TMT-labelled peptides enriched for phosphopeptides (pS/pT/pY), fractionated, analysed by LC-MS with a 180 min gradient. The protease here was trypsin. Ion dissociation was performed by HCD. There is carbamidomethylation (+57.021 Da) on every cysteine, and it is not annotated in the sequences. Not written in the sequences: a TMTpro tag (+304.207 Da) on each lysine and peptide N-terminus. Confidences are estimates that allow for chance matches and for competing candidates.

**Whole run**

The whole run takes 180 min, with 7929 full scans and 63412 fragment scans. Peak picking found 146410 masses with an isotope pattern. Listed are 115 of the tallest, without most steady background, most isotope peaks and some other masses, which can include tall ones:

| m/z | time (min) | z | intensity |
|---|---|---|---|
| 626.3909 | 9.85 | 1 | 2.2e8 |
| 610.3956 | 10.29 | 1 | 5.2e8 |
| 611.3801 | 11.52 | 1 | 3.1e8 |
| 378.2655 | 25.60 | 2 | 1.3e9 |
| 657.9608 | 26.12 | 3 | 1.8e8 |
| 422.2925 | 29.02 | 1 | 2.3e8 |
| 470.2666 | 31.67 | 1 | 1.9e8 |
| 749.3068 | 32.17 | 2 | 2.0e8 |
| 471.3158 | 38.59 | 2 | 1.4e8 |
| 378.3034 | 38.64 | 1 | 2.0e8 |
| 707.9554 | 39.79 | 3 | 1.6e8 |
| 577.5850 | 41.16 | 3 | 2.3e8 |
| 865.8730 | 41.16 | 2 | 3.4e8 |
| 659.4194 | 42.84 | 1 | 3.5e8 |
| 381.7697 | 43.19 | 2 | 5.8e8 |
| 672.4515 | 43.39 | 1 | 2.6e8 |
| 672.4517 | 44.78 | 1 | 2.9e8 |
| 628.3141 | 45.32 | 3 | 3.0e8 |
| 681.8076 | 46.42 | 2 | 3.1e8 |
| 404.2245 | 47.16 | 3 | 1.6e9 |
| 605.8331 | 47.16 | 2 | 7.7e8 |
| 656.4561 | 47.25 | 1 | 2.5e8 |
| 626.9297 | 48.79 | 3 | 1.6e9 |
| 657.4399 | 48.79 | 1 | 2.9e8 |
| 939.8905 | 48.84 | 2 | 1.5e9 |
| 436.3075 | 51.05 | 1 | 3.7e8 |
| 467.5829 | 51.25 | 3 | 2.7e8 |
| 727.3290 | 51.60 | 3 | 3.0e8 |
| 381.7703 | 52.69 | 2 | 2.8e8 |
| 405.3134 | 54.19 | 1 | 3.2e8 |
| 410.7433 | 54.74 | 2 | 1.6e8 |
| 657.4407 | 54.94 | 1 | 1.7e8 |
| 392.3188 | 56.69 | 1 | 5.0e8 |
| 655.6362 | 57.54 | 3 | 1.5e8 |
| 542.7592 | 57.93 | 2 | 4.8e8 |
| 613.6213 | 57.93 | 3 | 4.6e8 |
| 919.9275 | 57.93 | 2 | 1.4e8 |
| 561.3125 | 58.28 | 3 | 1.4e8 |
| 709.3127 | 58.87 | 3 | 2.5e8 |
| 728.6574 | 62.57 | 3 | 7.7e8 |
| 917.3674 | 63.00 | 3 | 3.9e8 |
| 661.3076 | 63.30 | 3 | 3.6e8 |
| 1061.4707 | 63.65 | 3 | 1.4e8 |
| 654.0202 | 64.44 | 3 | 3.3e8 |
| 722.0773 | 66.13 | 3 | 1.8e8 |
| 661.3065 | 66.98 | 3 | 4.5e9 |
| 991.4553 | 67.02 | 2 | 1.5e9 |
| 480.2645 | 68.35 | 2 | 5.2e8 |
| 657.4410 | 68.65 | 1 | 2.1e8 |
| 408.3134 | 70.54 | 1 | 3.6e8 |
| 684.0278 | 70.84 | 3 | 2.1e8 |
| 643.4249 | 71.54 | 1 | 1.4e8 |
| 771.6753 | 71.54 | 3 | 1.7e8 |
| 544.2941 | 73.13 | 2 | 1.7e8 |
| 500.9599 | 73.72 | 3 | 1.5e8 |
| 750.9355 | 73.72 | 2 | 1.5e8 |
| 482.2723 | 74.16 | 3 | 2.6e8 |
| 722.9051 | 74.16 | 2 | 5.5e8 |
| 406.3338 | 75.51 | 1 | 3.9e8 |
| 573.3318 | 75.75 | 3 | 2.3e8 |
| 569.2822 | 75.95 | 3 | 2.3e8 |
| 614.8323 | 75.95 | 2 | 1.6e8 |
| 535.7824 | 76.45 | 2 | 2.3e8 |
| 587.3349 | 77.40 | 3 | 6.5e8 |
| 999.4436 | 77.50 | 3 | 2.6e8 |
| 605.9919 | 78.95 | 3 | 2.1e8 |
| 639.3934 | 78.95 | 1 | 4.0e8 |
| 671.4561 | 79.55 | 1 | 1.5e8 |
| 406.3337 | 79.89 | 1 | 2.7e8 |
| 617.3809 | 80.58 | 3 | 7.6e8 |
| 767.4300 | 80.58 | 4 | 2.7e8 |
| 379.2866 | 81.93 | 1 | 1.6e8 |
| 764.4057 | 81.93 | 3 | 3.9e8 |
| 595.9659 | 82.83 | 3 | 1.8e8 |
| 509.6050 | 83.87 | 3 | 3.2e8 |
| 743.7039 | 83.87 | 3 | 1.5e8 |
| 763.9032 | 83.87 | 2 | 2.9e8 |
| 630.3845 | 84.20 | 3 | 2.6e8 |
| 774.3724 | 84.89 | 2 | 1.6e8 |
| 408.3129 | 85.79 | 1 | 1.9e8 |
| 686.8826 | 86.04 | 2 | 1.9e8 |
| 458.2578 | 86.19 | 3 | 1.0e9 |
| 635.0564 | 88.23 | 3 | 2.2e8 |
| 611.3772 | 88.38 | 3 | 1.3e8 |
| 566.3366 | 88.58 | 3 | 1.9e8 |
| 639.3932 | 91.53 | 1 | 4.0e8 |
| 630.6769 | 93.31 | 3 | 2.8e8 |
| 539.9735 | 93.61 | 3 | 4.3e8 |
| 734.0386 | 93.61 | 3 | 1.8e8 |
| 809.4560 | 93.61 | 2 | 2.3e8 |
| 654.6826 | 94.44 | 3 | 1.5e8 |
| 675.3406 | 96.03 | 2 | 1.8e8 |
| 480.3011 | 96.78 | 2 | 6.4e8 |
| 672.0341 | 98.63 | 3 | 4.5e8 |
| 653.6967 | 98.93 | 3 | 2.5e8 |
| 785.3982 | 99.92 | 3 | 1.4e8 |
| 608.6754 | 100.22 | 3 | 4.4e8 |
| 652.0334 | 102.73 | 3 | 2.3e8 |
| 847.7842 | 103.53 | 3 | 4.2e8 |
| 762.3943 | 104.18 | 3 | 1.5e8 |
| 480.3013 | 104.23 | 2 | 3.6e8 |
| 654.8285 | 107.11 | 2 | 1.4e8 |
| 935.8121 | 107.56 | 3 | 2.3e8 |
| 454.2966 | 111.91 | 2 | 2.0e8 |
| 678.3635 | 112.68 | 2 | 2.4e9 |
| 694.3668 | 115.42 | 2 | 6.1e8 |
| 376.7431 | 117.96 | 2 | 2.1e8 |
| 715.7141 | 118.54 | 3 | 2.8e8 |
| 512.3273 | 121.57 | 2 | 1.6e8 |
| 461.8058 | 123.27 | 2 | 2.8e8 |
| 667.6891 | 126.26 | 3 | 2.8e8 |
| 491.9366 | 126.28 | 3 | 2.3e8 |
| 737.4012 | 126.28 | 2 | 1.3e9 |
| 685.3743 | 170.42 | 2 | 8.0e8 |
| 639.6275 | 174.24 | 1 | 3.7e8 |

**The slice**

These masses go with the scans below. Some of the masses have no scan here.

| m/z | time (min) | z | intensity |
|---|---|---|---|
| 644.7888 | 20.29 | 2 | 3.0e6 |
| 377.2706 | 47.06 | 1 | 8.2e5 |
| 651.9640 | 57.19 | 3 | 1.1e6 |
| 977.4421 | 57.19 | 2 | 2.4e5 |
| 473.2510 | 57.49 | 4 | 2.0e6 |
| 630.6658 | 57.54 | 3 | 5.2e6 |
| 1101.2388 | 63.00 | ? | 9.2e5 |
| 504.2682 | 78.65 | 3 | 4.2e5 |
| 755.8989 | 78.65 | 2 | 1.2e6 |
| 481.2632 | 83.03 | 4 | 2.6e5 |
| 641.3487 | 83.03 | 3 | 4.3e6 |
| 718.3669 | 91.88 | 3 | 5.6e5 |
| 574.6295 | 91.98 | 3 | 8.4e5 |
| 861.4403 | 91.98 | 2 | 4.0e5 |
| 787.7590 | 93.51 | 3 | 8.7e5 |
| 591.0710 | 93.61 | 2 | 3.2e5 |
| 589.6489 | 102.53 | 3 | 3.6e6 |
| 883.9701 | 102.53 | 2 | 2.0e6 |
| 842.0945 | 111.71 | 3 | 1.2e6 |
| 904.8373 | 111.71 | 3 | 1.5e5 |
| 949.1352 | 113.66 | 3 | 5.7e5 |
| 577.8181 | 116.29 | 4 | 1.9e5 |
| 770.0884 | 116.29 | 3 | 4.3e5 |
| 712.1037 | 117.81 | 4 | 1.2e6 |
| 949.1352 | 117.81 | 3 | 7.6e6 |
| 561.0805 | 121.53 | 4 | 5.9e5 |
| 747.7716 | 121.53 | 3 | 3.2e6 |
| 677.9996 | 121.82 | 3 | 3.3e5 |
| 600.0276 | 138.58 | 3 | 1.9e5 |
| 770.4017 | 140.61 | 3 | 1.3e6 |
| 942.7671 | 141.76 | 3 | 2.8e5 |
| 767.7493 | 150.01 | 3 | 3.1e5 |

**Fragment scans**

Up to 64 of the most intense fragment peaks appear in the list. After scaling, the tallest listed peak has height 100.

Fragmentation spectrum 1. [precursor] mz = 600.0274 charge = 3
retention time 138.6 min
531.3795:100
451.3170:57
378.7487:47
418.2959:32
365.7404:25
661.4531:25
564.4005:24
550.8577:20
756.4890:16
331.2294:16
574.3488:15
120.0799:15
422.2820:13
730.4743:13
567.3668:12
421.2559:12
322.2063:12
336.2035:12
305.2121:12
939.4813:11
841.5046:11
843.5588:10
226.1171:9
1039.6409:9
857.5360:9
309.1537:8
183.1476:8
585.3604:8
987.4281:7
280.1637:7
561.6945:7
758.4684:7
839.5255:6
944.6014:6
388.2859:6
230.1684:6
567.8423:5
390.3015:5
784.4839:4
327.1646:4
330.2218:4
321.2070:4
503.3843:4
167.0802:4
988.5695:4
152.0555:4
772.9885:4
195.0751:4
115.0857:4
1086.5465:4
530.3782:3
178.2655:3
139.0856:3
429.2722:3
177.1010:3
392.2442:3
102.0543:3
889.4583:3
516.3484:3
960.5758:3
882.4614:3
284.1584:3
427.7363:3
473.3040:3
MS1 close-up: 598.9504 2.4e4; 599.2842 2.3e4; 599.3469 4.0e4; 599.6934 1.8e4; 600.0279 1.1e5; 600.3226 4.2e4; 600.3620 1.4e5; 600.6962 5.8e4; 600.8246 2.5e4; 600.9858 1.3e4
Top hit: LIPQTLS(ph)PLK
Confidence in the match: 0.99
Marked peaks: {"y1 +K": 451.3170, "y2 +L": 564.4005, "y3 +P": 661.4531, "y3^2": 331.2294, "b1 +L": 418.2959, "b2 +I": 531.3795, "b4 +PQ": 756.4890, "b5 +T": 857.5360, "y4-H3PO4": 730.4743, "y4-H3PO4^2": 365.7404, "y5-H3PO4": 843.5588, "y5-H3PO4^2": 422.2820, "y6-H3PO4": 944.6014, "y8-H3PO4^2": 585.3604, "b5-H2O": 839.5255, "b7-H3PO4": 1039.6409, "a1": 390.3015, "a2": 503.3843, "precursor-H3PO4^3": 567.3668, "internal-PQ": 226.1171, "internal-PQT-H2O": 309.1537, "internal-PQT": 327.1646, "whole tag": 305.2121}

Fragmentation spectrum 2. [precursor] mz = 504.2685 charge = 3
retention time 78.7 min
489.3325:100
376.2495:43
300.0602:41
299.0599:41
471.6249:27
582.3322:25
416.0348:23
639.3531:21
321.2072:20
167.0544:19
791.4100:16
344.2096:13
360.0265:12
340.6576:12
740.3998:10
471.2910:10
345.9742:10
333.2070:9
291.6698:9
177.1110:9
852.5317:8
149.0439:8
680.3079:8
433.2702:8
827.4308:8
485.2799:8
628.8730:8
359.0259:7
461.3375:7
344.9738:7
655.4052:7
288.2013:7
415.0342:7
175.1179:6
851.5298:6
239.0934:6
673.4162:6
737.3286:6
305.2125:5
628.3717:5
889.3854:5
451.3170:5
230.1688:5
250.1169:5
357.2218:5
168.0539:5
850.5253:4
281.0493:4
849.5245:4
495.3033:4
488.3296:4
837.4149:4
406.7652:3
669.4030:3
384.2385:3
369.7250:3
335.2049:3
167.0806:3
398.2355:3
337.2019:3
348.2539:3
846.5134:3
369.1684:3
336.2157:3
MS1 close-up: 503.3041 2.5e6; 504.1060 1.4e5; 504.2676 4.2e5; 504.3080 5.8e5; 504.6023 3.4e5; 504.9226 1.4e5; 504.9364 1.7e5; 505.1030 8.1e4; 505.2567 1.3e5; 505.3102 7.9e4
Top hit: ALPSTGPQS(ph)LR
Confidence in the match: 0.98
Marked peaks: {"y1 +R": 175.1179, "y2 +L": 288.2013, "y5 +PQS(ph)": 680.3079, "y5^2": 340.6576, "y6 +G": 737.3286, "y6^2": 369.1684, "b1 +A": 376.2495, "b2 +L": 489.3325, "b4 +PS": 673.4162, "y3-H3PO4": 357.2218, "y4-H3PO4": 485.2799, "y5-H3PO4": 582.3322, "y5-H3PO4^2": 291.6698, "y6-H3PO4": 639.3531, "y7-H3PO4": 740.3998, "y8-H3PO4": 827.4308, "b4-H2O": 655.4052, "a1": 348.2539, "a2": 461.3375, "whole tag": 305.2125}

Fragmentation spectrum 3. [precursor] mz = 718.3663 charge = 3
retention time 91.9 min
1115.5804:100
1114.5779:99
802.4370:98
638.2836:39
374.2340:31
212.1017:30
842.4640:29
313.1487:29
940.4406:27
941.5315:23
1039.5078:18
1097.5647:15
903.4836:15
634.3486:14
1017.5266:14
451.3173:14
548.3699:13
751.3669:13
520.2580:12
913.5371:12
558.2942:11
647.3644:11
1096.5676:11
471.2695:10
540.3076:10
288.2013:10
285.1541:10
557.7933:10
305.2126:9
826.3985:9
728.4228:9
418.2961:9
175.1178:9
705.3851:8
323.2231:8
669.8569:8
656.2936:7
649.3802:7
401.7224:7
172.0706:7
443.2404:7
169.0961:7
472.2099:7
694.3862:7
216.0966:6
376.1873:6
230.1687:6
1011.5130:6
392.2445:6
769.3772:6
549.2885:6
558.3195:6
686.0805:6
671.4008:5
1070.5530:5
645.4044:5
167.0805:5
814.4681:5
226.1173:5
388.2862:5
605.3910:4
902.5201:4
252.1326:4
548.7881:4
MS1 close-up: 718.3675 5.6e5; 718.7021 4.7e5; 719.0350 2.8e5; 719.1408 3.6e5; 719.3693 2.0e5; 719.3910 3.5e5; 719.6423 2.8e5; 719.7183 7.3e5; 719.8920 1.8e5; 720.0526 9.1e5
Top hit: S(ph)PSLGNVPNTPASTISAR
Confidence in the match: 0.98
Marked peaks: {"y1 +R": 175.1178, "y6": 634.3486, "y7 +A": 705.3851, "y8 +P": 802.4370, "y8^2": 401.7224, "y9 +T": 903.4836, "y10 +N": 1017.5266, "y11 +P": 1114.5779, "y11^2": 557.7933, "b1 +S(ph)": 472.2099, "b3 +PS": 656.2936, "b4 +L": 769.3772, "b5 +G": 826.3985, "b6 +N": 940.4406, "b7 +V": 1039.5078, "y9-H2O^2": 443.2404, "y11-H2O": 1096.5676, "y11-H2O^2": 548.7881, "b3-H3PO4": 558.3195, "b3-H2O": 638.2836, "b4-H3PO4": 671.4008, "b4-H2O": 751.3669, "b5-H3PO4": 728.4228, "b6-H3PO4": 842.4640, "b7-H3PO4": 941.5315, "a7": 1011.5130, "internal-PA": 169.0961, "internal-GN": 172.0706, "internal-PN": 212.1017, "internal-NT": 216.0966, "internal-LGN": 285.1541, "internal-PNT": 313.1487, "whole tag": 305.2126, "y11^2 M+1": 558.2942, "y11 M+1": 1115.5804}

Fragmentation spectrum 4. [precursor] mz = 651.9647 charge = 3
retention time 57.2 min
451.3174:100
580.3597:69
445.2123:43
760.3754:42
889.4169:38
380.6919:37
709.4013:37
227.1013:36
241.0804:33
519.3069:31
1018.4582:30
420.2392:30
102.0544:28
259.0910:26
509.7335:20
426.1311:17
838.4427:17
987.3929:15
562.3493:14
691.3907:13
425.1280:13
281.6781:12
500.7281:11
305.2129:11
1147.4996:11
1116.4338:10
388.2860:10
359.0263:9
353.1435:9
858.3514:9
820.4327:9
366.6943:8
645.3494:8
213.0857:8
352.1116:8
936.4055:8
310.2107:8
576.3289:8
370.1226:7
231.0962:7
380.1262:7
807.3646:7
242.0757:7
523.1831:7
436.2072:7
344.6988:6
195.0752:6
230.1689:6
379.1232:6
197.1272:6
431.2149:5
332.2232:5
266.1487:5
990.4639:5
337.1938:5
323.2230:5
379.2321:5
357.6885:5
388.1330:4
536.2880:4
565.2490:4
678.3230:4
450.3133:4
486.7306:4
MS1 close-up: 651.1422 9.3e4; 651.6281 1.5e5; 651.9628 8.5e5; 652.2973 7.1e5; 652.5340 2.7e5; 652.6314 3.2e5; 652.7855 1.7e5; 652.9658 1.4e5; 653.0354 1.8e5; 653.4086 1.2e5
Top hit: DVGS(ph)DEEEEEK
Confidence in the match: 0.99
Marked peaks: {"y1 +K": 451.3174, "y2 +E": 580.3597, "y3 +E": 709.4013, "y4 +E": 838.4427, "b1 +D": 420.2392, "b2 +V": 519.3069, "b3 +G": 576.3289, "b5 +S(ph)D": 858.3514, "b6 +E": 987.3929, "b7 +E": 1116.4338, "y2-H2O": 562.3493, "y2-H2O^2": 281.6781, "y3-H2O": 691.3907, "y4-H2O": 820.4327, "b4-H3PO4": 645.3494, "b5-H3PO4": 760.3754, "b6-H3PO4": 889.4169, "b7-H3PO4": 1018.4582, "b8-H3PO4": 1147.4996, "internal-EE-CO": 231.0962, "internal-EE-H2O": 241.0804, "internal-EE": 259.0910, "internal-EEE-H2O": 370.1226, "internal-EEE": 388.1330, "imm(E)": 102.0544, "whole tag": 305.2129}

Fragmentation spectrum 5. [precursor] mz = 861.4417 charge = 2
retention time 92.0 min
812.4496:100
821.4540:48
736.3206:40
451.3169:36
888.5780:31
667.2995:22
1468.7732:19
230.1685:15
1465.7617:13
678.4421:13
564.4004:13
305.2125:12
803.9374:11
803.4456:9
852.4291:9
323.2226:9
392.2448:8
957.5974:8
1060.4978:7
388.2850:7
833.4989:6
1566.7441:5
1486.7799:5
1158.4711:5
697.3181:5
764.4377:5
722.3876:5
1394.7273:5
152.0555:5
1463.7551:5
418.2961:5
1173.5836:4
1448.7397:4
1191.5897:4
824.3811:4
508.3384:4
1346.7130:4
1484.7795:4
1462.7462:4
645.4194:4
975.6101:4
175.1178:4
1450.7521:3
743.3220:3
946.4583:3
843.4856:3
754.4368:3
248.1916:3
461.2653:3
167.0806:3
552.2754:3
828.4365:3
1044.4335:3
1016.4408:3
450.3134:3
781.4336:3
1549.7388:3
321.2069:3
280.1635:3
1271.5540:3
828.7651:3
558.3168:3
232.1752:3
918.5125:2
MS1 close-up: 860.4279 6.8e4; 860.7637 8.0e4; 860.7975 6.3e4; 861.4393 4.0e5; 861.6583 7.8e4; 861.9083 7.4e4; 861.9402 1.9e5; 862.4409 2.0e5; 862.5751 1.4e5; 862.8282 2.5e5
Top hit: SCDS(ph)PLNLK
Confidence in the match: 0.99
Marked peaks: {"y1 +K": 451.3169, "y2 +L": 564.4004, "y3 +N": 678.4421, "y5 +PL": 888.5780, "b1 +S": 392.2448, "b2 +C": 552.2754, "b3 +D": 667.2995, "b6 +S(ph)PL": 1044.4335, "b7 +N": 1158.4711, "b8 +L": 1271.5540, "y6-H3PO4": 957.5974, "b4-H3PO4": 736.3206, "b6-H3PO4": 946.4583, "b7-H3PO4": 1060.4978, "b8-H3PO4": 1173.5836, "a6": 1016.4408, "precursor-H3PO4^2": 812.4496, "precursor-H2O^2": 852.4291, "whole tag": 305.2125}

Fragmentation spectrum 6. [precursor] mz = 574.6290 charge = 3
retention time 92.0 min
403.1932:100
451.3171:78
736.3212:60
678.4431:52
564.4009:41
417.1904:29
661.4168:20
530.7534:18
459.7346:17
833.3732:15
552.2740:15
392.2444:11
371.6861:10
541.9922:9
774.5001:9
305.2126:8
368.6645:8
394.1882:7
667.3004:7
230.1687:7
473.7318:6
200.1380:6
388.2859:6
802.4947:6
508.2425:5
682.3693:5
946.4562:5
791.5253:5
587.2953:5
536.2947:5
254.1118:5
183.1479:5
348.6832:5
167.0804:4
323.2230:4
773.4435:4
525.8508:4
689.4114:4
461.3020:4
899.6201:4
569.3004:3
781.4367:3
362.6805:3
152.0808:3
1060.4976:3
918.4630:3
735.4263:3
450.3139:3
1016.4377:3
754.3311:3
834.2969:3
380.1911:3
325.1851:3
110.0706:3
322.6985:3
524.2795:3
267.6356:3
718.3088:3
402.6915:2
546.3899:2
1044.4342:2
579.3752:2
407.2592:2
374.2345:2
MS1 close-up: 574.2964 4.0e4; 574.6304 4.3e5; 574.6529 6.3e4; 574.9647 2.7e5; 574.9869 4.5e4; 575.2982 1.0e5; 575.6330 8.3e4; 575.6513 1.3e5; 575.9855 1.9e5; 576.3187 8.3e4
The same neutral mass as scan 5, at another charge and at about the same time. Recurring here: scan 5's b1, b2, b3, b6, y1, y2 and y3.
Top hit: SCDS(ph)PLNLK
Confidence in the match: 0.99
Marked peaks: {"y1 +K": 451.3171, "y2 +L": 564.4009, "y3 +N": 678.4431, "y4 +L": 791.5253, "b1 +S": 392.2444, "b2 +C": 552.2740, "b3 +D": 667.3004, "b4 +S(ph)": 834.2969, "b6 +PL": 1044.4342, "y2-H2O": 546.3899, "y3-NH3": 661.4168, "y4-NH3": 774.5001, "b4-H3PO4": 736.3212, "b5-H3PO4": 833.3732, "b6-H3PO4": 946.4562, "b7-H3PO4": 1060.4976, "a2": 524.2795, "a6": 1016.4377, "internal-PLN": 325.1851, "whole tag": 305.2126}

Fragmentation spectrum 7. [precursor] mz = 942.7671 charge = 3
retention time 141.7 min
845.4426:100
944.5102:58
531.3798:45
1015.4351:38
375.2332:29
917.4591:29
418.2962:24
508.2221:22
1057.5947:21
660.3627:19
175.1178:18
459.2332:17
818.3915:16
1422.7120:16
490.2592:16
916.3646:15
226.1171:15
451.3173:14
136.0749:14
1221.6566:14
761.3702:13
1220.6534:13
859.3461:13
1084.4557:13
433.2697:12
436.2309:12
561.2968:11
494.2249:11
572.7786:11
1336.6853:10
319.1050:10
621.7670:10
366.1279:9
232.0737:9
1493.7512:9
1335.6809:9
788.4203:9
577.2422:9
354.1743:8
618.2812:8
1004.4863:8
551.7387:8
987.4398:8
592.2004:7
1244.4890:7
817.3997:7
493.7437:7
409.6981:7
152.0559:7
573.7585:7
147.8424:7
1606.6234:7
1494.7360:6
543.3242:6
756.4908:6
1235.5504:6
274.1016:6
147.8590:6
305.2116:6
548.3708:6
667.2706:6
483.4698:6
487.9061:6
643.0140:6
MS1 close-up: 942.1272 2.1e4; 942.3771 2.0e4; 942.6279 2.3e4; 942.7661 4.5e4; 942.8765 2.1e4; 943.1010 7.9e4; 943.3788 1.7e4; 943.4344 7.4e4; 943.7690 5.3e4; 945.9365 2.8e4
Top hit: QS(ph)SGDGVSCAASDYLVGQVADSLR
Confidence in the match: 0.55
Next best: QSS(ph)GDGVSCAASDYLVGQVADSLR (prob. 0.40)
Too few site-determining ions to place the modification firmly.
Marked peaks for the leading candidate: {"y1 +R": 175.1178, "y3 +SL": 375.2332, "y4 +D": 490.2592, "y5 +A": 561.2968, "y6 +V": 660.3627, "y7 +Q": 788.4203, "y8 +G": 845.4426, "y9 +V": 944.5102, "y10 +L": 1057.5947, "y11 +Y": 1220.6534, "y12 +D": 1335.6809, "y13 +S": 1422.7120, "y14 +A": 1493.7512, "b1 +Q": 433.2697, "b5": 859.3461, "b6 +G": 916.3646, "b7 +V": 1015.4351, "b13": 1606.6234, "b5-H3PO4": 761.3702, "b6-H3PO4": 818.3915, "b7-H3PO4": 917.4591, "b8-H3PO4": 1004.4863, "b8-H2O": 1084.4557, "b9-H2O": 1244.4890, "b10-H3PO4": 1235.5504, "a7": 987.4398, "internal-CA": 232.0737, "internal-ASD": 274.1016, "internal-SCA": 319.1050, "internal-SDY": 366.1279, "imm(Y)": 136.0749, "whole tag": 305.2116, "y11 M+1": 1221.6566, "y12 M+1": 1336.6853}

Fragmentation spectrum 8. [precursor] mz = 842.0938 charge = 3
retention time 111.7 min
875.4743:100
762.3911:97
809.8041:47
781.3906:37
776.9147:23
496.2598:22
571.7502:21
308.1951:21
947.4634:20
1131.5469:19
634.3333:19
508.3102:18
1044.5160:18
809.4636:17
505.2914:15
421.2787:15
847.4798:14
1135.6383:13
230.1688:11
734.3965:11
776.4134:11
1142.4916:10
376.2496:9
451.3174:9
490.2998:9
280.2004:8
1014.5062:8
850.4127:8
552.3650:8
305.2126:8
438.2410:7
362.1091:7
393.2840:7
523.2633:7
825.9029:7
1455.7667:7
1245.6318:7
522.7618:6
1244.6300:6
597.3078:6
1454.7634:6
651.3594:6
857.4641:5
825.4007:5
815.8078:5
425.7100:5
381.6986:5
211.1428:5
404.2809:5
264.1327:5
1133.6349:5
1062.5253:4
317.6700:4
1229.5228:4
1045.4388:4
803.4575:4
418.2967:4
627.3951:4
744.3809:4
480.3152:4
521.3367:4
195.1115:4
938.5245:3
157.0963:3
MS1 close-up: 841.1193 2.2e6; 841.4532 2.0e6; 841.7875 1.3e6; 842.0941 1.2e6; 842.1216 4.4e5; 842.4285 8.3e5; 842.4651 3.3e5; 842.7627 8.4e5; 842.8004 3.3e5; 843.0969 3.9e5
Top hit: AEEQLPPLLSPPS(ph)PSTPHSR
Confidence in the match: 0.99
Marked peaks: {"y4": 496.2598, "y5 +T": 597.3078, "y7 +PS": 781.3906, "y9 +PS(ph)": 1045.4388, "y10 +P": 1142.4916, "y10^2": 571.7502, "y11 +S": 1229.5228, "y15^2": 825.4007, "b1 +A": 376.2496, "b2 +E": 505.2914, "b3 +E": 634.3333, "b4 +Q": 762.3911, "b5 +L": 875.4743, "y8-H3PO4": 850.4127, "y8-H3PO4^2": 425.7100, "y9-H3PO4": 947.4634, "y10-H3PO4": 1044.5160, "y10-H3PO4^2": 522.7618, "y11-H3PO4": 1131.5469, "y12-H3PO4": 1244.6300, "y14-H3PO4": 1454.7634, "y15-H3PO4^2": 776.4134, "b4-H2O": 744.3809, "b5-H2O": 857.4641, "a4": 734.3965, "a5": 847.4798, "internal-PP": 195.1115, "internal-LP": 211.1428, "internal-LPP": 308.1951, "internal-PPS(ph)": 362.1091, "internal-LPPL": 421.2787, "internal-PPLLS": 508.3102, "whole tag": 305.2126, "y10-H3PO4^2 M+1": 523.2633, "y15^2 M+1": 825.9029, "y12-H3PO4 M+1": 1245.6318, "y14-H3PO4 M+1": 1455.7667}

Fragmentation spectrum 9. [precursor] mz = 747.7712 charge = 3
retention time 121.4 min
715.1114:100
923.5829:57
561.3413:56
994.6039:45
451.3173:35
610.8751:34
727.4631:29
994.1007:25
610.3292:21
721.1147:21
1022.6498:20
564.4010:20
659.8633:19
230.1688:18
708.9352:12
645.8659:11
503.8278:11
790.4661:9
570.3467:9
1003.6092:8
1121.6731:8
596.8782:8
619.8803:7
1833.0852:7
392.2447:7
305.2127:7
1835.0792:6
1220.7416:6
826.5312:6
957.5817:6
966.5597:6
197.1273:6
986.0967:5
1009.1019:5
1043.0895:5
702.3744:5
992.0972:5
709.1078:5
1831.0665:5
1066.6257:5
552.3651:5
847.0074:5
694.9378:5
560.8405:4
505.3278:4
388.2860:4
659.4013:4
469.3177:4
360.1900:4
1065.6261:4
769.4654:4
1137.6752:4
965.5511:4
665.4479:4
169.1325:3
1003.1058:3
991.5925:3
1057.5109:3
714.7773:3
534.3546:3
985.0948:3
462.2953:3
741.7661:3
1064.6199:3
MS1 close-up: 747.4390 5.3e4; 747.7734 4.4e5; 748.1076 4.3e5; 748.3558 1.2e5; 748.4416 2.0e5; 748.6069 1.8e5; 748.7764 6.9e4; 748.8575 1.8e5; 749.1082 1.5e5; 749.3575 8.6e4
Top hit: SIKS(ph)DVPVYLK
Confidence in the match: 0.99
Marked peaks: {"y1 +K": 451.3173, "y2 +L": 564.4010, "y3 +Y": 727.4631, "y4 +V": 826.5312, "y5 +P": 923.5829, "y5^2": 462.2953, "y6 +V": 1022.6498, "y7 +D": 1137.6752, "b1 +S": 392.2447, "b2 +I": 505.3278, "b3^2 +K": 469.3177, "b5^2 +S(ph)D": 610.3292, "b6^2 +V": 659.8633, "b4-H3PO4^2": 503.8278, "b5-H3PO4": 1121.6731, "b5-H3PO4^2": 561.3413, "b6-H3PO4": 1220.7416, "b6-H3PO4^2": 610.8751, "b7-H3PO4^2": 659.4013, "b8-H3PO4^2": 708.9352, "b9-H3PO4^2": 790.4661, "b10-H3PO4^2": 847.0074, "precursor-H3PO4^3": 715.1114, "precursor-H2O^3": 741.7661, "internal-VP-CO": 169.1325, "internal-VP": 197.1273, "internal-PVY": 360.1900, "whole tag": 305.2127}

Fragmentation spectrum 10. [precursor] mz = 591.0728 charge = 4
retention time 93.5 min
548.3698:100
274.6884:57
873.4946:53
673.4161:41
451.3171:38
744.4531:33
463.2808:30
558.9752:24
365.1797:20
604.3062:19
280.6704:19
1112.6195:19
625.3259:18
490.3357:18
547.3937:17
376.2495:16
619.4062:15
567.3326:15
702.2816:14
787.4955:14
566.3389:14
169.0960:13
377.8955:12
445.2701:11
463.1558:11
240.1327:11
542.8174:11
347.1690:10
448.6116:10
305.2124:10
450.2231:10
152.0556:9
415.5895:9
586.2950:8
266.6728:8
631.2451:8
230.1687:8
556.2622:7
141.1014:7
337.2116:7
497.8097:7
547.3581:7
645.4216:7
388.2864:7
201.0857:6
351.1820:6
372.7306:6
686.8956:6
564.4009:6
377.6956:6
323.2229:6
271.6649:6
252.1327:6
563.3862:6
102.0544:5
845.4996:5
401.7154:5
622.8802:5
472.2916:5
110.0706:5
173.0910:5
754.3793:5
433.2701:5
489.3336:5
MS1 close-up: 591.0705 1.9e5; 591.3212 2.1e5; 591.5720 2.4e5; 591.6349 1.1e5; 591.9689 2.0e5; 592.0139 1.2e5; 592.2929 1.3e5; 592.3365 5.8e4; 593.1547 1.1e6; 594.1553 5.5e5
Top hit: ASPLAEPAAPPST(ph)PAAPK
Confidence in the match: 0.70
Next best: ASPLAEPAAPPS(ph)TPAAPK (prob. 0.30)
Too few site-determining ions to place the modification firmly.
Marked peaks for the leading candidate: {"y1 +K": 451.3171, "y2 +P": 548.3698, "y2^2": 274.6884, "y3 +A": 619.4062, "y5 +PA": 787.4955, "y9^2": 625.3259, "b1 +A": 376.2495, "b2 +S": 463.2808, "b4 +PL": 673.4161, "b5 +A": 744.4531, "b6 +E": 873.4946, "b9 +PAA": 1112.6195, "y4-NH3^2": 337.2116, "b2-H2O": 445.2701, "a4": 645.4216, "a6": 845.4996, "internal-PA-CO": 141.1014, "internal-PA": 169.0960, "internal-AE-CO": 173.0910, "internal-AE": 201.0857, "internal-PAA": 240.1327, "internal-PPST(ph)": 463.1558, "internal-PPST(ph)PA": 631.2451, "imm(E)": 102.0544, "whole tag": 305.2124}

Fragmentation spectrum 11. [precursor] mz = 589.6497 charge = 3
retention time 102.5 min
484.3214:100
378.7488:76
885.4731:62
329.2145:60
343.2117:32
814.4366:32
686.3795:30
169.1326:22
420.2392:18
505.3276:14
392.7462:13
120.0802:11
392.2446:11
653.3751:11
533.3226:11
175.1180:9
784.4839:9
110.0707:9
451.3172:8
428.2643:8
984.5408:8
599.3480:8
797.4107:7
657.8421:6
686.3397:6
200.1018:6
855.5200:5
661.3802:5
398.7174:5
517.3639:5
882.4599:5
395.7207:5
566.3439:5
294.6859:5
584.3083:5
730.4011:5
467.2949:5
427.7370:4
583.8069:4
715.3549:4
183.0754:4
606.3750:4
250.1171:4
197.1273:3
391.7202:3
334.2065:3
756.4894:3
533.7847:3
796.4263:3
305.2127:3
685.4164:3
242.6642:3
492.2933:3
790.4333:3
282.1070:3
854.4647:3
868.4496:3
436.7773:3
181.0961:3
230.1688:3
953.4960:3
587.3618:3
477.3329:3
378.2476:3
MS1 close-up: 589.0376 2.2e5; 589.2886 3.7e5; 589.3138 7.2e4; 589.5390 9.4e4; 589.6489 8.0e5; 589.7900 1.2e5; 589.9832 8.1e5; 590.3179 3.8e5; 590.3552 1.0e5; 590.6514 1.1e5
Top hit: TVT(ph)PVS(ph)PLGK
Confidence in the match: 0.90
Marked peaks: {"y1 +K": 451.3172, "y5": 885.4731, "y6 +V": 984.5408, "b2 +TV": 505.3276, "b3 +T(ph)": 686.3397, "b5 +PV": 882.4599, "y5-NH3": 868.4496, "b4-H3PO4": 685.4164, "b5-H3PO4": 784.4839, "a2": 477.3329, "a5": 854.4647, "whole tag": 305.2127}

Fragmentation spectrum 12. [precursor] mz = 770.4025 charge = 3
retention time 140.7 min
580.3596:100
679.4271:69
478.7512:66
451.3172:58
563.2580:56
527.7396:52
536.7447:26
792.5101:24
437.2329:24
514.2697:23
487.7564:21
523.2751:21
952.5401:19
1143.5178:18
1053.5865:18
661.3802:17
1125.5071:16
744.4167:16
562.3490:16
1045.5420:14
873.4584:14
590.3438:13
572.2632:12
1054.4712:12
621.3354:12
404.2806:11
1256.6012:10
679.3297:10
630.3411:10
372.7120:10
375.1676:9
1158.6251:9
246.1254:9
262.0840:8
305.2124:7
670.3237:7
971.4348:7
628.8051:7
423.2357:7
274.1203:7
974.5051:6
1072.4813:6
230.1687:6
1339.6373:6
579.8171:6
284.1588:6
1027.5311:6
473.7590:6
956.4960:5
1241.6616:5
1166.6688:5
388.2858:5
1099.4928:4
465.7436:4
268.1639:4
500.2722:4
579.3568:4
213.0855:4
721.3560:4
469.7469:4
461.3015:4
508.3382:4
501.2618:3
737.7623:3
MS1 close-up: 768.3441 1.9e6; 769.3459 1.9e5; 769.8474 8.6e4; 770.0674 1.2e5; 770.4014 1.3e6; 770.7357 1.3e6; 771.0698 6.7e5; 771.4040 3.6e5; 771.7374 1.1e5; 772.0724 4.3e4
Top hit: VGEAT(ph)ETALTCLVEK
Confidence in the match: 0.99
Marked peaks: {"y1 +K": 451.3172, "y2 +E": 580.3596, "y3 +V": 679.4271, "y4 +L": 792.5101, "y5 +C": 952.5401, "y6 +T": 1053.5865, "y7 +L": 1166.6688, "b1 +V": 404.2806, "b2 +G": 461.3015, "b3 +E": 590.3438, "b4 +A": 661.3802, "b6 +T(ph)E": 971.4348, "b7 +T": 1072.4813, "b8 +A": 1143.5178, "b9 +L": 1256.6012, "b5-H3PO4": 744.4167, "b6-H3PO4": 873.4584, "b7-H3PO4": 974.5051, "b7-H2O": 1054.4712, "b8-H3PO4": 1045.5420, "b8-H2O": 1125.5071, "b9-H3PO4": 1158.6251, "b10-H2O": 1339.6373, "a3": 562.3490, "internal-CL-CO": 246.1254, "internal-TC": 262.0840, "internal-CL": 274.1203, "internal-LTC": 375.1676, "whole tag": 305.2124}

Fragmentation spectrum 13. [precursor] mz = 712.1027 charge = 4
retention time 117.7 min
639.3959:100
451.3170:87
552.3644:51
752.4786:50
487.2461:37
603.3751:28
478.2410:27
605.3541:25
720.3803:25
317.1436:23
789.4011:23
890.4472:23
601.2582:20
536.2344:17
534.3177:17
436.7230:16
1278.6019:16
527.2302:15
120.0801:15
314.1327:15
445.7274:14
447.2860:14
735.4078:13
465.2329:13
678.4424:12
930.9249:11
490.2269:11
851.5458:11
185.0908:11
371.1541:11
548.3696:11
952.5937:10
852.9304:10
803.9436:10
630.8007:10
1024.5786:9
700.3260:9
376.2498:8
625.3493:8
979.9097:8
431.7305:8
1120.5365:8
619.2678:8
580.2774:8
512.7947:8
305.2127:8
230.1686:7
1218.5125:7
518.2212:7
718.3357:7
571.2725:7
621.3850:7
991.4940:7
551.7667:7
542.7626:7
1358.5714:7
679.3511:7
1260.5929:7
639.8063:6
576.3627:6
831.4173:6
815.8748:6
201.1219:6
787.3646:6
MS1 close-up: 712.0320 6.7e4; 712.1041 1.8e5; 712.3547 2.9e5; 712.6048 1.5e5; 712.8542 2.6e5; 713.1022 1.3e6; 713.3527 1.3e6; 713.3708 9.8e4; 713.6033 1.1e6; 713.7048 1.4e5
Top hit: AASADS(ph)TTEGTPTDGFTVLSTK
Confidence in the match: 0.85
Next best: AASADST(ph)TEGTPTDGFTVLSTK (prob. 0.10)
Too few site-determining ions to place the modification firmly.
Marked peaks for the leading candidate: {"y1 +K": 451.3170, "y2 +T": 552.3644, "y3 +S": 639.3959, "y4 +L": 752.4786, "y5 +V": 851.5458, "y6 +T": 952.5937, "y11^2": 735.4078, "b1 +A": 376.2498, "b2 +A": 447.2860, "b3 +S": 534.3177, "b4 +A": 605.3541, "b5 +D": 720.3803, "b9": 1218.5125, "y3-H2O": 621.3850, "b6-H3PO4": 789.4011, "b7-H3PO4": 890.4472, "b8-H3PO4": 991.4940, "b9-H3PO4": 1120.5365, "b11-H3PO4": 1278.6019, "b11-H2O": 1358.5714, "internal-TV": 201.1219, "internal-PTD": 314.1327, "internal-PTDG": 371.1541, "internal-PTDGF": 518.2212, "internal-PTDGFT": 619.2678, "imm(F)": 120.0801, "whole tag": 305.2127}

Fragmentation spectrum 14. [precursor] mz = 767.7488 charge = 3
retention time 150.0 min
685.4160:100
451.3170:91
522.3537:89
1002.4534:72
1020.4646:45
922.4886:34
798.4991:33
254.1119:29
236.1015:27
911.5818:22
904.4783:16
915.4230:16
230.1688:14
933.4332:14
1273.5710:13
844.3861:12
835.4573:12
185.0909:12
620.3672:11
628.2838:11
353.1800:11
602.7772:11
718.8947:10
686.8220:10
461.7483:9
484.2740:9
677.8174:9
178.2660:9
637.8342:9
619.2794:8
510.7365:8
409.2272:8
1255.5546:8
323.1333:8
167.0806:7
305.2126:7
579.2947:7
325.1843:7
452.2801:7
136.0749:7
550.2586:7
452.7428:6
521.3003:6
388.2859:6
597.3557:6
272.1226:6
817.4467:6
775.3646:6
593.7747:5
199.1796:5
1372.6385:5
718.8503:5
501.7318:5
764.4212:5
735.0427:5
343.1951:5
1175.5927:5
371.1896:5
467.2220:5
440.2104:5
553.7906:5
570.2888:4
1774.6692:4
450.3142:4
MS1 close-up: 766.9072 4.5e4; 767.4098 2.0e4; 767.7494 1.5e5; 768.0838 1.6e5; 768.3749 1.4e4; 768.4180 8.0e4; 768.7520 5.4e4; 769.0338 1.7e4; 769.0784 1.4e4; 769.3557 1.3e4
Top hit: FS(ph)VGSASPSSVLLYAK
Confidence in the match: 0.99
Marked peaks: {"y1 +K": 451.3170, "y2 +A": 522.3537, "y3 +Y": 685.4160, "y4 +L": 798.4991, "y5 +L": 911.5818, "b1 +F": 452.2801, "b2 +S(ph)": 619.2794, "b4 +VG": 775.3646, "b6 +SA": 933.4332, "b7 +S": 1020.4646, "b2-H3PO4": 521.3003, "b3-H3PO4": 620.3672, "b5-H3PO4": 764.4212, "b5-H2O": 844.3861, "b6-H3PO4": 835.4573, "b6-H2O": 915.4230, "b7-H3PO4": 922.4886, "b7-H2O": 1002.4534, "b10-H2O": 1273.5710, "b11-H2O": 1372.6385, "internal-SP-H2O": 167.0806, "internal-SP": 185.0909, "internal-SPS-H2O": 254.1119, "internal-SPS": 272.1226, "internal-PSSV": 371.1896, "internal-PSSVL": 484.2740, "internal-PSSVLL": 597.3557, "imm(Y)": 136.0749, "whole tag": 305.2126}

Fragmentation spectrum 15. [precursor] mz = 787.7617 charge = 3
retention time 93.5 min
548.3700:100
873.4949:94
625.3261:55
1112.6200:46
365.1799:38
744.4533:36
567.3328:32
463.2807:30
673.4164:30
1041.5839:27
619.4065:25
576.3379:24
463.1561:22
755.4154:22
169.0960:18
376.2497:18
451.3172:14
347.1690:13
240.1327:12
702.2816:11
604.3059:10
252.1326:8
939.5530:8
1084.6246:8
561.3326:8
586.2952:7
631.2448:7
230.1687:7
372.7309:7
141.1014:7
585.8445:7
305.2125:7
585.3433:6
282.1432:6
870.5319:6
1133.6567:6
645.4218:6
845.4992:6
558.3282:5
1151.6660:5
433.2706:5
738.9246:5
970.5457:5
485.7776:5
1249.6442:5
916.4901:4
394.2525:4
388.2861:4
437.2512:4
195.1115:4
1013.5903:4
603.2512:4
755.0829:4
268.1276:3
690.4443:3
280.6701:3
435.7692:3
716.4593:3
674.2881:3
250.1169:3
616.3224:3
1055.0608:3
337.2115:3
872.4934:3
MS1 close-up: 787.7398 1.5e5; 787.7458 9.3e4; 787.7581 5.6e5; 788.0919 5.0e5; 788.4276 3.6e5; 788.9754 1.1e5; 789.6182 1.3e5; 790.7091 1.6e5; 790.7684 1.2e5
Top hit: ASPLAEPAAPPST(ph)PAAPK
Confidence in the match: 0.95
Marked peaks: {"y1 +K": 451.3172, "y2 +P": 548.3700, "y3 +A": 619.4065, "y4 +A": 690.4443, "y5^2 +P": 394.2525, "y9": 1249.6442, "y9^2": 625.3261, "b1 +A": 376.2497, "b2 +S": 463.2807, "b4 +PL": 673.4164, "b5 +A": 744.4533, "b6 +E": 873.4949, "b7 +P": 970.5457, "b8 +A": 1041.5839, "b9 +A": 1112.6200, "y4-NH3^2": 337.2115, "y6-H3PO4": 870.5319, "y6-H3PO4^2": 435.7692, "y9-H3PO4": 1151.6660, "y9-H3PO4^2": 576.3379, "y9-H2O^2": 616.3224, "a4": 645.4218, "a5": 716.4593, "a6": 845.4992, "a8": 1013.5903, "a9": 1084.6246, "internal-PA-CO": 141.1014, "internal-PA": 169.0960, "internal-PP": 195.1115, "internal-PAA": 240.1327, "internal-PPS": 282.1432, "internal-PPST(ph)": 463.1561, "internal-PPST(ph)PA": 631.2448, "whole tag": 305.2125}

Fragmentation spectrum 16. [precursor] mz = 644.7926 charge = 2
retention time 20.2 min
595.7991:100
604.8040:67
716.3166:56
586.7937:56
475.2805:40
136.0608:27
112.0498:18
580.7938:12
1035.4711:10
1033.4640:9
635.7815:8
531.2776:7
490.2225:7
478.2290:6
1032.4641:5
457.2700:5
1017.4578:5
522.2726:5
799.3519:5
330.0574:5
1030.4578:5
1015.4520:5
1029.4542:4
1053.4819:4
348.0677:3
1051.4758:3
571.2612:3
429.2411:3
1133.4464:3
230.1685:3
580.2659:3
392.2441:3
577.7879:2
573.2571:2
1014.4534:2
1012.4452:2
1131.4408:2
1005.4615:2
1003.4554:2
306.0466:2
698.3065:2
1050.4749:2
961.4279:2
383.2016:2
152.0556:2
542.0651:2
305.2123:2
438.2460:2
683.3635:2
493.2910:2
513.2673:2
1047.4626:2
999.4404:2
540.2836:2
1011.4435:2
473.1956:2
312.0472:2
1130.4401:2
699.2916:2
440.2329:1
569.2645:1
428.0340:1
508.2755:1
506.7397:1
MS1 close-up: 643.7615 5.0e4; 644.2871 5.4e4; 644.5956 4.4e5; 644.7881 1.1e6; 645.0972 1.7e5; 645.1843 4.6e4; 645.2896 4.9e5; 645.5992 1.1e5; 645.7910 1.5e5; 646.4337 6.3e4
Top hit: unassigned

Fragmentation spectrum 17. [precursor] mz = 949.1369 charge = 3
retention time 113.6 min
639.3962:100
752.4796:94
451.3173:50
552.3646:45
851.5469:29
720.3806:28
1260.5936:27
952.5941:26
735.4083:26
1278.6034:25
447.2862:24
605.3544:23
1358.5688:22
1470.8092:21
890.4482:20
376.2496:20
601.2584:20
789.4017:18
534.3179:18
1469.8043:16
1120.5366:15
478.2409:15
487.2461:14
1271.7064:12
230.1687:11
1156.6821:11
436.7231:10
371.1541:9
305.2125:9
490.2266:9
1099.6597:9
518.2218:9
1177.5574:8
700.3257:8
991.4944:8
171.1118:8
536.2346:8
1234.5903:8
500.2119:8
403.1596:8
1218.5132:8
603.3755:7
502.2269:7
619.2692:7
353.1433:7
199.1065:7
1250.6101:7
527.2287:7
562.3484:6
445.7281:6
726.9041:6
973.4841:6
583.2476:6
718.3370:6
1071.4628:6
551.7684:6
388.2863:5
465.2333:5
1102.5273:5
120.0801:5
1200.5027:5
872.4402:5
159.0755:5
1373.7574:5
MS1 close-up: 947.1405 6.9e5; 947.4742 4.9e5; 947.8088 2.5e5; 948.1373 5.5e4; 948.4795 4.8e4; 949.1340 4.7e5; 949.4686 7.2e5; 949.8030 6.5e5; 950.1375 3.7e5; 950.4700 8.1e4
The same neutral mass as scan 13, at another charge, but 4 min earlier. Shared peaks include that scan's b9, y1, y2, y3, y4, y5, y6 and y11^2.
Top hit: AASADS(ph)TTEGTPTDGFTVLSTK
Confidence in the match: 0.90
Next best: AASADST(ph)TEGTPTDGFTVLSTK (prob. 0.05)
Too few site-determining ions to place the modification firmly.
Marked peaks for the leading candidate: {"y1 +K": 451.3173, "y2 +T": 552.3646, "y3 +S": 639.3962, "y4 +L": 752.4796, "y5 +V": 851.5469, "y6 +T": 952.5941, "y7 +F": 1099.6597, "y8 +G": 1156.6821, "y9 +D": 1271.7064, "y11 +PT": 1469.8043, "y11^2": 735.4083, "b1 +A": 376.2496, "b2 +A": 447.2862, "b3 +S": 534.3179, "b4 +A": 605.3544, "b5 +D": 720.3806, "b9": 1218.5132, "b6-H3PO4": 789.4017, "b7-H3PO4": 890.4482, "b8-H3PO4": 991.4944, "b8-H2O": 1071.4628, "b9-H3PO4": 1120.5366, "b9-H2O": 1200.5027, "b10-H3PO4": 1177.5574, "b11-H3PO4": 1278.6034, "b11-H2O": 1358.5688, "internal-AS": 159.0755, "internal-TP-CO": 171.1118, "internal-TP": 199.1065, "internal-PTDG": 371.1541, "internal-PTDGF": 518.2218, "internal-PTDGFT": 619.2692, "imm(F)": 120.0801, "whole tag": 305.2125, "y11 M+1": 1470.8092}

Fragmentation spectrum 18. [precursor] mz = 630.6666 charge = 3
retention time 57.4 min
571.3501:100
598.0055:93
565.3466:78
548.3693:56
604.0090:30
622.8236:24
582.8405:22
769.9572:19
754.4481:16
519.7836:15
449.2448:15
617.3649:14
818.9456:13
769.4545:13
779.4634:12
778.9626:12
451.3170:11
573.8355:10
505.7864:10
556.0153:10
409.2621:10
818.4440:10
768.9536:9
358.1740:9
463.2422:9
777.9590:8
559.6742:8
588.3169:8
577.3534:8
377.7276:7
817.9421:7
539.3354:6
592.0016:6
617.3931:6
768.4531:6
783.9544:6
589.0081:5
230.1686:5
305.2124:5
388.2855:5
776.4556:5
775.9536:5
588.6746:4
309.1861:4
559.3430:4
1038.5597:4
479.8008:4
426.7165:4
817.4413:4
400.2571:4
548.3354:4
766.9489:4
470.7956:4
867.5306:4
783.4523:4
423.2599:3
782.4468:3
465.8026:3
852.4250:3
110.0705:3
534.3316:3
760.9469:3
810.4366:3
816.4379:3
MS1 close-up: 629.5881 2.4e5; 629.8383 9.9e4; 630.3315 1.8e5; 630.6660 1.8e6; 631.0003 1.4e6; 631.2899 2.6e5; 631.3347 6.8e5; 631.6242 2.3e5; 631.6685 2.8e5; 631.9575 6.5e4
Top hit: SRS(ph)PIIHS(ph)PK
Confidence in the match: 0.85
Next best: S(ph)RSPIIHS(ph)PK (prob. 0.10)
Too few site-determining ions to place the modification firmly.
Marked peaks for the leading candidate: {"y1 +K": 451.3170, "y2 +P": 548.3693, "y4 +HS(ph)": 852.4250, "y4^2": 426.7165, "b3^2 +SRS(ph)": 358.1740, "b5^2 +PI": 463.2422, "b6 +I": 1038.5597, "b6^2": 519.7836, "b7^2 +H": 588.3169, "y3-H3PO4": 617.3931, "y4-H3PO4": 754.4481, "y4-H3PO4^2": 377.7276, "y5-H3PO4": 867.5306, "b3-H3PO4": 617.3649, "b3-H3PO4^2": 309.1861, "b6-H3PO4^2": 470.7956, "b8-H3PO4^2": 622.8236, "precursor-H3PO4^3": 598.0055, "imm(H)": 110.0705, "whole tag": 305.2124}

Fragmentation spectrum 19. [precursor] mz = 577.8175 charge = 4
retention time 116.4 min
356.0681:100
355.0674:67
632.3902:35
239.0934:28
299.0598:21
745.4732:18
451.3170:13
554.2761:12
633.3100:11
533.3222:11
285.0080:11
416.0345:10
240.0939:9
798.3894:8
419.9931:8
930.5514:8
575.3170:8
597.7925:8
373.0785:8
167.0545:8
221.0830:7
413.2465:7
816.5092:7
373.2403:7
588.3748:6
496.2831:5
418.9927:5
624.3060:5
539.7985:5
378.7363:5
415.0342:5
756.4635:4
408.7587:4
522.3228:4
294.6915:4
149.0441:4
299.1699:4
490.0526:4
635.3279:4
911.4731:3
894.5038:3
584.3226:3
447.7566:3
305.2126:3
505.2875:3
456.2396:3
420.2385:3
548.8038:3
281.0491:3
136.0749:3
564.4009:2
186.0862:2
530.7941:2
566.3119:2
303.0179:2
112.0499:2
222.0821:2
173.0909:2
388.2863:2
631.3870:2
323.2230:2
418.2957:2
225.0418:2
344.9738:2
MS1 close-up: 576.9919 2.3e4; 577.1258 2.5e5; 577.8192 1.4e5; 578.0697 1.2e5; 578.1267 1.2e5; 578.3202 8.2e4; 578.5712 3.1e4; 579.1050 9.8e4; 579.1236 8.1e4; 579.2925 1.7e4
Top hit: DLVLANLASPSS(ph)PAHK
Confidence in the match: 0.95
Marked peaks: {"y1 +K": 451.3170, "y2 +H": 588.3748, "y2^2": 294.6915, "y4 +PA": 756.4635, "y4^2": 378.7363, "y7^2 +PSS(ph)": 554.2761, "y8^2 +S": 597.7925, "y9^2 +A": 633.3100, "b1 +D": 420.2385, "b2 +L": 533.3222, "b3 +V": 632.3902, "b4 +L": 745.4732, "b5 +A": 816.5092, "b6 +N": 930.5514, "y5-H3PO4^2": 413.2465, "y7-H3PO4^2": 505.2875, "y8-H3PO4^2": 548.8038, "y9-H3PO4^2": 584.3226, "y9-H2O^2": 624.3060, "internal-LAN": 299.1699, "whole tag": 305.2126}

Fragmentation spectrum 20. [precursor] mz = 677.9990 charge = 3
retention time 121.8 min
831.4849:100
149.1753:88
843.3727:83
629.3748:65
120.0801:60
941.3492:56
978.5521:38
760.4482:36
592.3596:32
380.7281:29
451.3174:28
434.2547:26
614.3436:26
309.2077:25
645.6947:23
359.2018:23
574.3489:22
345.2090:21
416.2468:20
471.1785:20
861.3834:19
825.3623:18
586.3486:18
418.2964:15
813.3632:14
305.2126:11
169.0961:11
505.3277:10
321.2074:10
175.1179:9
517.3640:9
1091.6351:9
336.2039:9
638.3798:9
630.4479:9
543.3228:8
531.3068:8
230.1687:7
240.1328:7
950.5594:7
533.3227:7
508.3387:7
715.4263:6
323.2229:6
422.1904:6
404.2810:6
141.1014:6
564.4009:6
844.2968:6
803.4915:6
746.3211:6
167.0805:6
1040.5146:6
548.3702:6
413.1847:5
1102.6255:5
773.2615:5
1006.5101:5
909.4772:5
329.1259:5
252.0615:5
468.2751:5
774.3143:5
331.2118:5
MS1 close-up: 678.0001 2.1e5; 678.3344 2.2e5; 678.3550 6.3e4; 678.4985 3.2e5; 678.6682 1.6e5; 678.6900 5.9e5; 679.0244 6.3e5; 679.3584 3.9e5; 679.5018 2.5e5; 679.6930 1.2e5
Top hit: LSSPAAFLPACSS(ph)PSR
Confidence in the match: 0.85
Next best: LSSPAAFLPACS(ph)SPSR (prob. 0.15)
Too few site-determining ions to place the modification firmly.
Marked peaks for the leading candidate: {"y1 +R": 175.1179, "y3 +PS": 359.2018, "y6 +CSS(ph)": 773.2615, "y7 +A": 844.2968, "y8 +P": 941.3492, "y8^2": 471.1785, "b1 +L": 418.2964, "b2 +S": 505.3277, "b3 +S": 592.3596, "b5 +PA": 760.4482, "b6 +A": 831.4849, "b7 +F": 978.5521, "b8 +L": 1091.6351, "y7-H3PO4": 746.3211, "y8-H3PO4": 843.3727, "y8-H3PO4^2": 422.1904, "b3-H2O": 574.3489, "a6": 803.4915, "a7": 950.5594, "internal-PA-CO": 141.1014, "internal-PA": 169.0961, "internal-PAA": 240.1328, "internal-PAC": 329.1259, "imm(F)": 120.0801, "whole tag": 305.2126}

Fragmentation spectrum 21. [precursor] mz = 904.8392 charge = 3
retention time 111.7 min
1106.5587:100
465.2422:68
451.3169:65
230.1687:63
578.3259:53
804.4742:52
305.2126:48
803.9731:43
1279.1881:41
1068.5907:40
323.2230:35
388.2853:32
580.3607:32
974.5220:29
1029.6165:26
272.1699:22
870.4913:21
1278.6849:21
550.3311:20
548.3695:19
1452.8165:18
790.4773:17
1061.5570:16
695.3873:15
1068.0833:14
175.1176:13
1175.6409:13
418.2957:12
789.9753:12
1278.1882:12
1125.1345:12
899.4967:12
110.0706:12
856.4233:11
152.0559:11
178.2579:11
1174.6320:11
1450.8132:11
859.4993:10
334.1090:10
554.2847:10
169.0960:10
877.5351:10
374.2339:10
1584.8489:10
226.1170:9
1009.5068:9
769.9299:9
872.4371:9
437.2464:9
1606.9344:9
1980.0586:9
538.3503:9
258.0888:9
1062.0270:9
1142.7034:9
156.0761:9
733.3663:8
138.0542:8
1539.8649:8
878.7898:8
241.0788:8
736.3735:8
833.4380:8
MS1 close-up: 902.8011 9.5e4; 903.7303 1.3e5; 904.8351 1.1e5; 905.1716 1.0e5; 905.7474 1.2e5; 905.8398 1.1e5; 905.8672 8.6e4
Top hit: CIPALDSLKPANEDQ(deam)K
Confidence in the match: 0.99
Marked peaks: {"y1 +K": 451.3169, "y2 +Q(deam)": 580.3607, "y3 +D": 695.3873, "y6 +ANE": 1009.5068, "y7 +P": 1106.5587, "y8^2 +K": 769.9299, "y14^2": 1068.0833, "b1 +C": 465.2422, "b2 +I": 578.3259, "b5 +PAL": 859.4993, "b6 +D": 974.5220, "b7 +S": 1061.5570, "b8 +L": 1174.6320, "b9 +K": 1606.9344, "b9^2": 803.9731, "a1": 437.2464, "a2": 550.3311, "whole tag": 305.2126, "b9^2 M+1": 804.4742, "b8 M+1": 1175.6409}

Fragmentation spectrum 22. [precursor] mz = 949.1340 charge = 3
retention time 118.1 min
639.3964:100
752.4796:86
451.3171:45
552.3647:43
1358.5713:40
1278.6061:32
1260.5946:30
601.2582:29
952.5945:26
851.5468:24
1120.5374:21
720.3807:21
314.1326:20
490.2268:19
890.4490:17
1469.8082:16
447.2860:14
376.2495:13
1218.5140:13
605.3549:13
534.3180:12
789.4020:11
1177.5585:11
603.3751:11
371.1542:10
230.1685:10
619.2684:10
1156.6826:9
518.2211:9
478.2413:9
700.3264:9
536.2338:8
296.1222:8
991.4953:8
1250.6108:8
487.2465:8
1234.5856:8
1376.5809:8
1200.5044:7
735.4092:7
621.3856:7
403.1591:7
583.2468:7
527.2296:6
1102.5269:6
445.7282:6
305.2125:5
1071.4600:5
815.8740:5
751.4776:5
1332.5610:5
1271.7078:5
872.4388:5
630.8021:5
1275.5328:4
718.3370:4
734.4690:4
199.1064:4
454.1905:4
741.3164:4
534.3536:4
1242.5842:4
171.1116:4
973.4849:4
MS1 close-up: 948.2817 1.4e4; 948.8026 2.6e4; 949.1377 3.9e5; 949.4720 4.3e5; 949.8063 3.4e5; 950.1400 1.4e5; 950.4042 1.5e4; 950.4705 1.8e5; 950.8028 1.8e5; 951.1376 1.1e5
The same neutral mass as scan 13, at another charge and at about the same time. Recurring here: that scan's b9, y1, y2, y3, y4, y5, y6 and y11^2.
Top hit: AASADS(ph)TTEGTPTDGFTVLSTK
Confidence in the match: 0.90
Next best: AASADST(ph)TEGTPTDGFTVLSTK (prob. 0.10)
Too few site-determining ions to place the modification firmly.
Marked peaks for the leading candidate: {"y1 +K": 451.3171, "y2 +T": 552.3647, "y3 +S": 639.3964, "y4 +L": 752.4796, "y5 +V": 851.5468, "y6 +T": 952.5945, "y8 +GF": 1156.6826, "y9 +D": 1271.7078, "y11 +PT": 1469.8082, "y11^2": 735.4092, "b1 +A": 376.2495, "b2 +A": 447.2860, "b3 +S": 534.3180, "b4 +A": 605.3549, "b5 +D": 720.3807, "b9": 1218.5140, "b10 +G": 1275.5328, "b11 +T": 1376.5809, "y2-H2O": 534.3536, "y3-H2O": 621.3856, "y4-H2O": 734.4690, "b6-H3PO4": 789.4020, "b7-H3PO4": 890.4490, "b8-H3PO4": 991.4953, "b8-H2O": 1071.4600, "b9-H3PO4": 1120.5374, "b9-H2O": 1200.5044, "b10-H3PO4": 1177.5585, "b11-H3PO4": 1278.6061, "b11-H2O": 1358.5713, "internal-TP-CO": 171.1116, "internal-TP": 199.1064, "internal-PTD-H2O": 296.1222, "internal-PTD": 314.1326, "internal-PTDG": 371.1542, "internal-PTDGF": 518.2211, "internal-PTDGFT": 619.2684, "whole tag": 305.2125}

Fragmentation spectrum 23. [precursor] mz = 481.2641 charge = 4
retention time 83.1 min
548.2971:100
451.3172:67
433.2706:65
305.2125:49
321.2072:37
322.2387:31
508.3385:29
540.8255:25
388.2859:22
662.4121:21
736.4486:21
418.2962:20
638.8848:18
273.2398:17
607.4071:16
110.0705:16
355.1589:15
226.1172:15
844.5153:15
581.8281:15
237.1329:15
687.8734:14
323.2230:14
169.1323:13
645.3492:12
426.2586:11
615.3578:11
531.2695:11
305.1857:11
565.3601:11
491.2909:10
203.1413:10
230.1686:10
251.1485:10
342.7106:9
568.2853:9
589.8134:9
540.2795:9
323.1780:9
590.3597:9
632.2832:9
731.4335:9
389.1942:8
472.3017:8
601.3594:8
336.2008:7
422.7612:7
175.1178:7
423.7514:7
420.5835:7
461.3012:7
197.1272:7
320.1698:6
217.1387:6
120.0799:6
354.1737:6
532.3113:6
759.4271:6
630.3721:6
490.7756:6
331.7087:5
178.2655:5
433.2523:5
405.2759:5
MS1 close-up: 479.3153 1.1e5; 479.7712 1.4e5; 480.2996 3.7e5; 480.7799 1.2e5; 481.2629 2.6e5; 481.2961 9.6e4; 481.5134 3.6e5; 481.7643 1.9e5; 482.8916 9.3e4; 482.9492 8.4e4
Top hit: QDPVVHLS(ph)PNK
Confidence in the match: 0.98
Marked peaks: {"y1 +K": 451.3172, "y2 +N": 565.3601, "y3 +P": 662.4121, "y3^2": 331.7087, "y6^2 +HLS(ph)": 540.2795, "y7^2 +V": 589.8134, "y9^2 +PV": 687.8734, "b1 +Q": 433.2706, "b2 +D": 548.2971, "b3 +P": 645.3492, "b6^2 +VVH": 490.7756, "y4-H3PO4": 731.4335, "y5-H3PO4": 844.5153, "y5-H3PO4^2": 422.7612, "y6-H3PO4^2": 491.2909, "y7-H3PO4^2": 540.8255, "y8-H3PO4^2": 590.3597, "y9-H3PO4^2": 638.8848, "b2-NH3": 531.2695, "b8-H3PO4^2": 581.8281, "a1": 405.2759, "internal-PV-CO": 169.1323, "internal-PV": 197.1272, "internal-VH": 237.1329, "internal-HL": 251.1485, "internal-VVH": 336.2008, "internal-PVVH": 433.2523, "imm(H)": 110.0705, "whole tag": 305.2125}

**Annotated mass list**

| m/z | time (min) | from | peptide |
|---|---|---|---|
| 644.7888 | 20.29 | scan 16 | unassigned |
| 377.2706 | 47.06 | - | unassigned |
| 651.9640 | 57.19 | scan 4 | DVGS(ph)DEEEEEK |
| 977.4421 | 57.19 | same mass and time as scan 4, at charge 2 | DVGS(ph)DEEEEEK |
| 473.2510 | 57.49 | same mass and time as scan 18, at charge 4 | SRS(ph)PIIHS(ph)PK (site uncertain) |
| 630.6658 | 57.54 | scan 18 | SRS(ph)PIIHS(ph)PK (site uncertain) |
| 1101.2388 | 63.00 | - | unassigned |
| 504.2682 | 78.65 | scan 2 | ALPSTGPQS(ph)LR |
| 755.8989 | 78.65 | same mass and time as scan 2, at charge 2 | ALPSTGPQS(ph)LR |
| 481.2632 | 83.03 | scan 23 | QDPVVHLS(ph)PNK |
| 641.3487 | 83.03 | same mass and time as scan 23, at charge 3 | QDPVVHLS(ph)PNK |
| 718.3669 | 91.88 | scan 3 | S(ph)PSLGNVPNTPASTISAR |
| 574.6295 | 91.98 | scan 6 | SCDS(ph)PLNLK |
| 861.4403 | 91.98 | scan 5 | SCDS(ph)PLNLK |
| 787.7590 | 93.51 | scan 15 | ASPLAEPAAPPST(ph)PAAPK |
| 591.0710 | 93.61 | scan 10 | ASPLAEPAAPPST(ph)PAAPK (site uncertain) |
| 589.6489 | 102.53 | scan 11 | TVT(ph)PVS(ph)PLGK |
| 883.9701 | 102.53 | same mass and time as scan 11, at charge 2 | TVT(ph)PVS(ph)PLGK |
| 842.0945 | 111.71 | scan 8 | AEEQLPPLLSPPS(ph)PSTPHSR |
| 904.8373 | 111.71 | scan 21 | CIPALDSLKPANEDQ(deam)K |
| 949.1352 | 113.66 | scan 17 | AASADS(ph)TTEGTPTDGFTVLSTK (site uncertain) |
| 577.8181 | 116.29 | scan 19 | DLVLANLASPSS(ph)PAHK |
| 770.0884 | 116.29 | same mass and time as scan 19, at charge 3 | DLVLANLASPSS(ph)PAHK |
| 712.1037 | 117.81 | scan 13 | AASADS(ph)TTEGTPTDGFTVLSTK (site uncertain) |
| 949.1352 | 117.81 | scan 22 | AASADS(ph)TTEGTPTDGFTVLSTK (site uncertain) |
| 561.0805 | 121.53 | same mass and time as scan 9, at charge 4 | SIKS(ph)DVPVYLK |
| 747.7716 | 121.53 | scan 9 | SIKS(ph)DVPVYLK |
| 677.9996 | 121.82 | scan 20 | LSSPAAFLPACSS(ph)PSR (site uncertain) |
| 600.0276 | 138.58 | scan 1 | LIPQTLS(ph)PLK |
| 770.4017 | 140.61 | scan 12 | VGEAT(ph)ETALTCLVEK |
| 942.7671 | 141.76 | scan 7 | QS(ph)SGDGVSCAASDYLVGQVADSLR (site uncertain) |
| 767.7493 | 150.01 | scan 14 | FS(ph)VGSASPSSVLLYAK |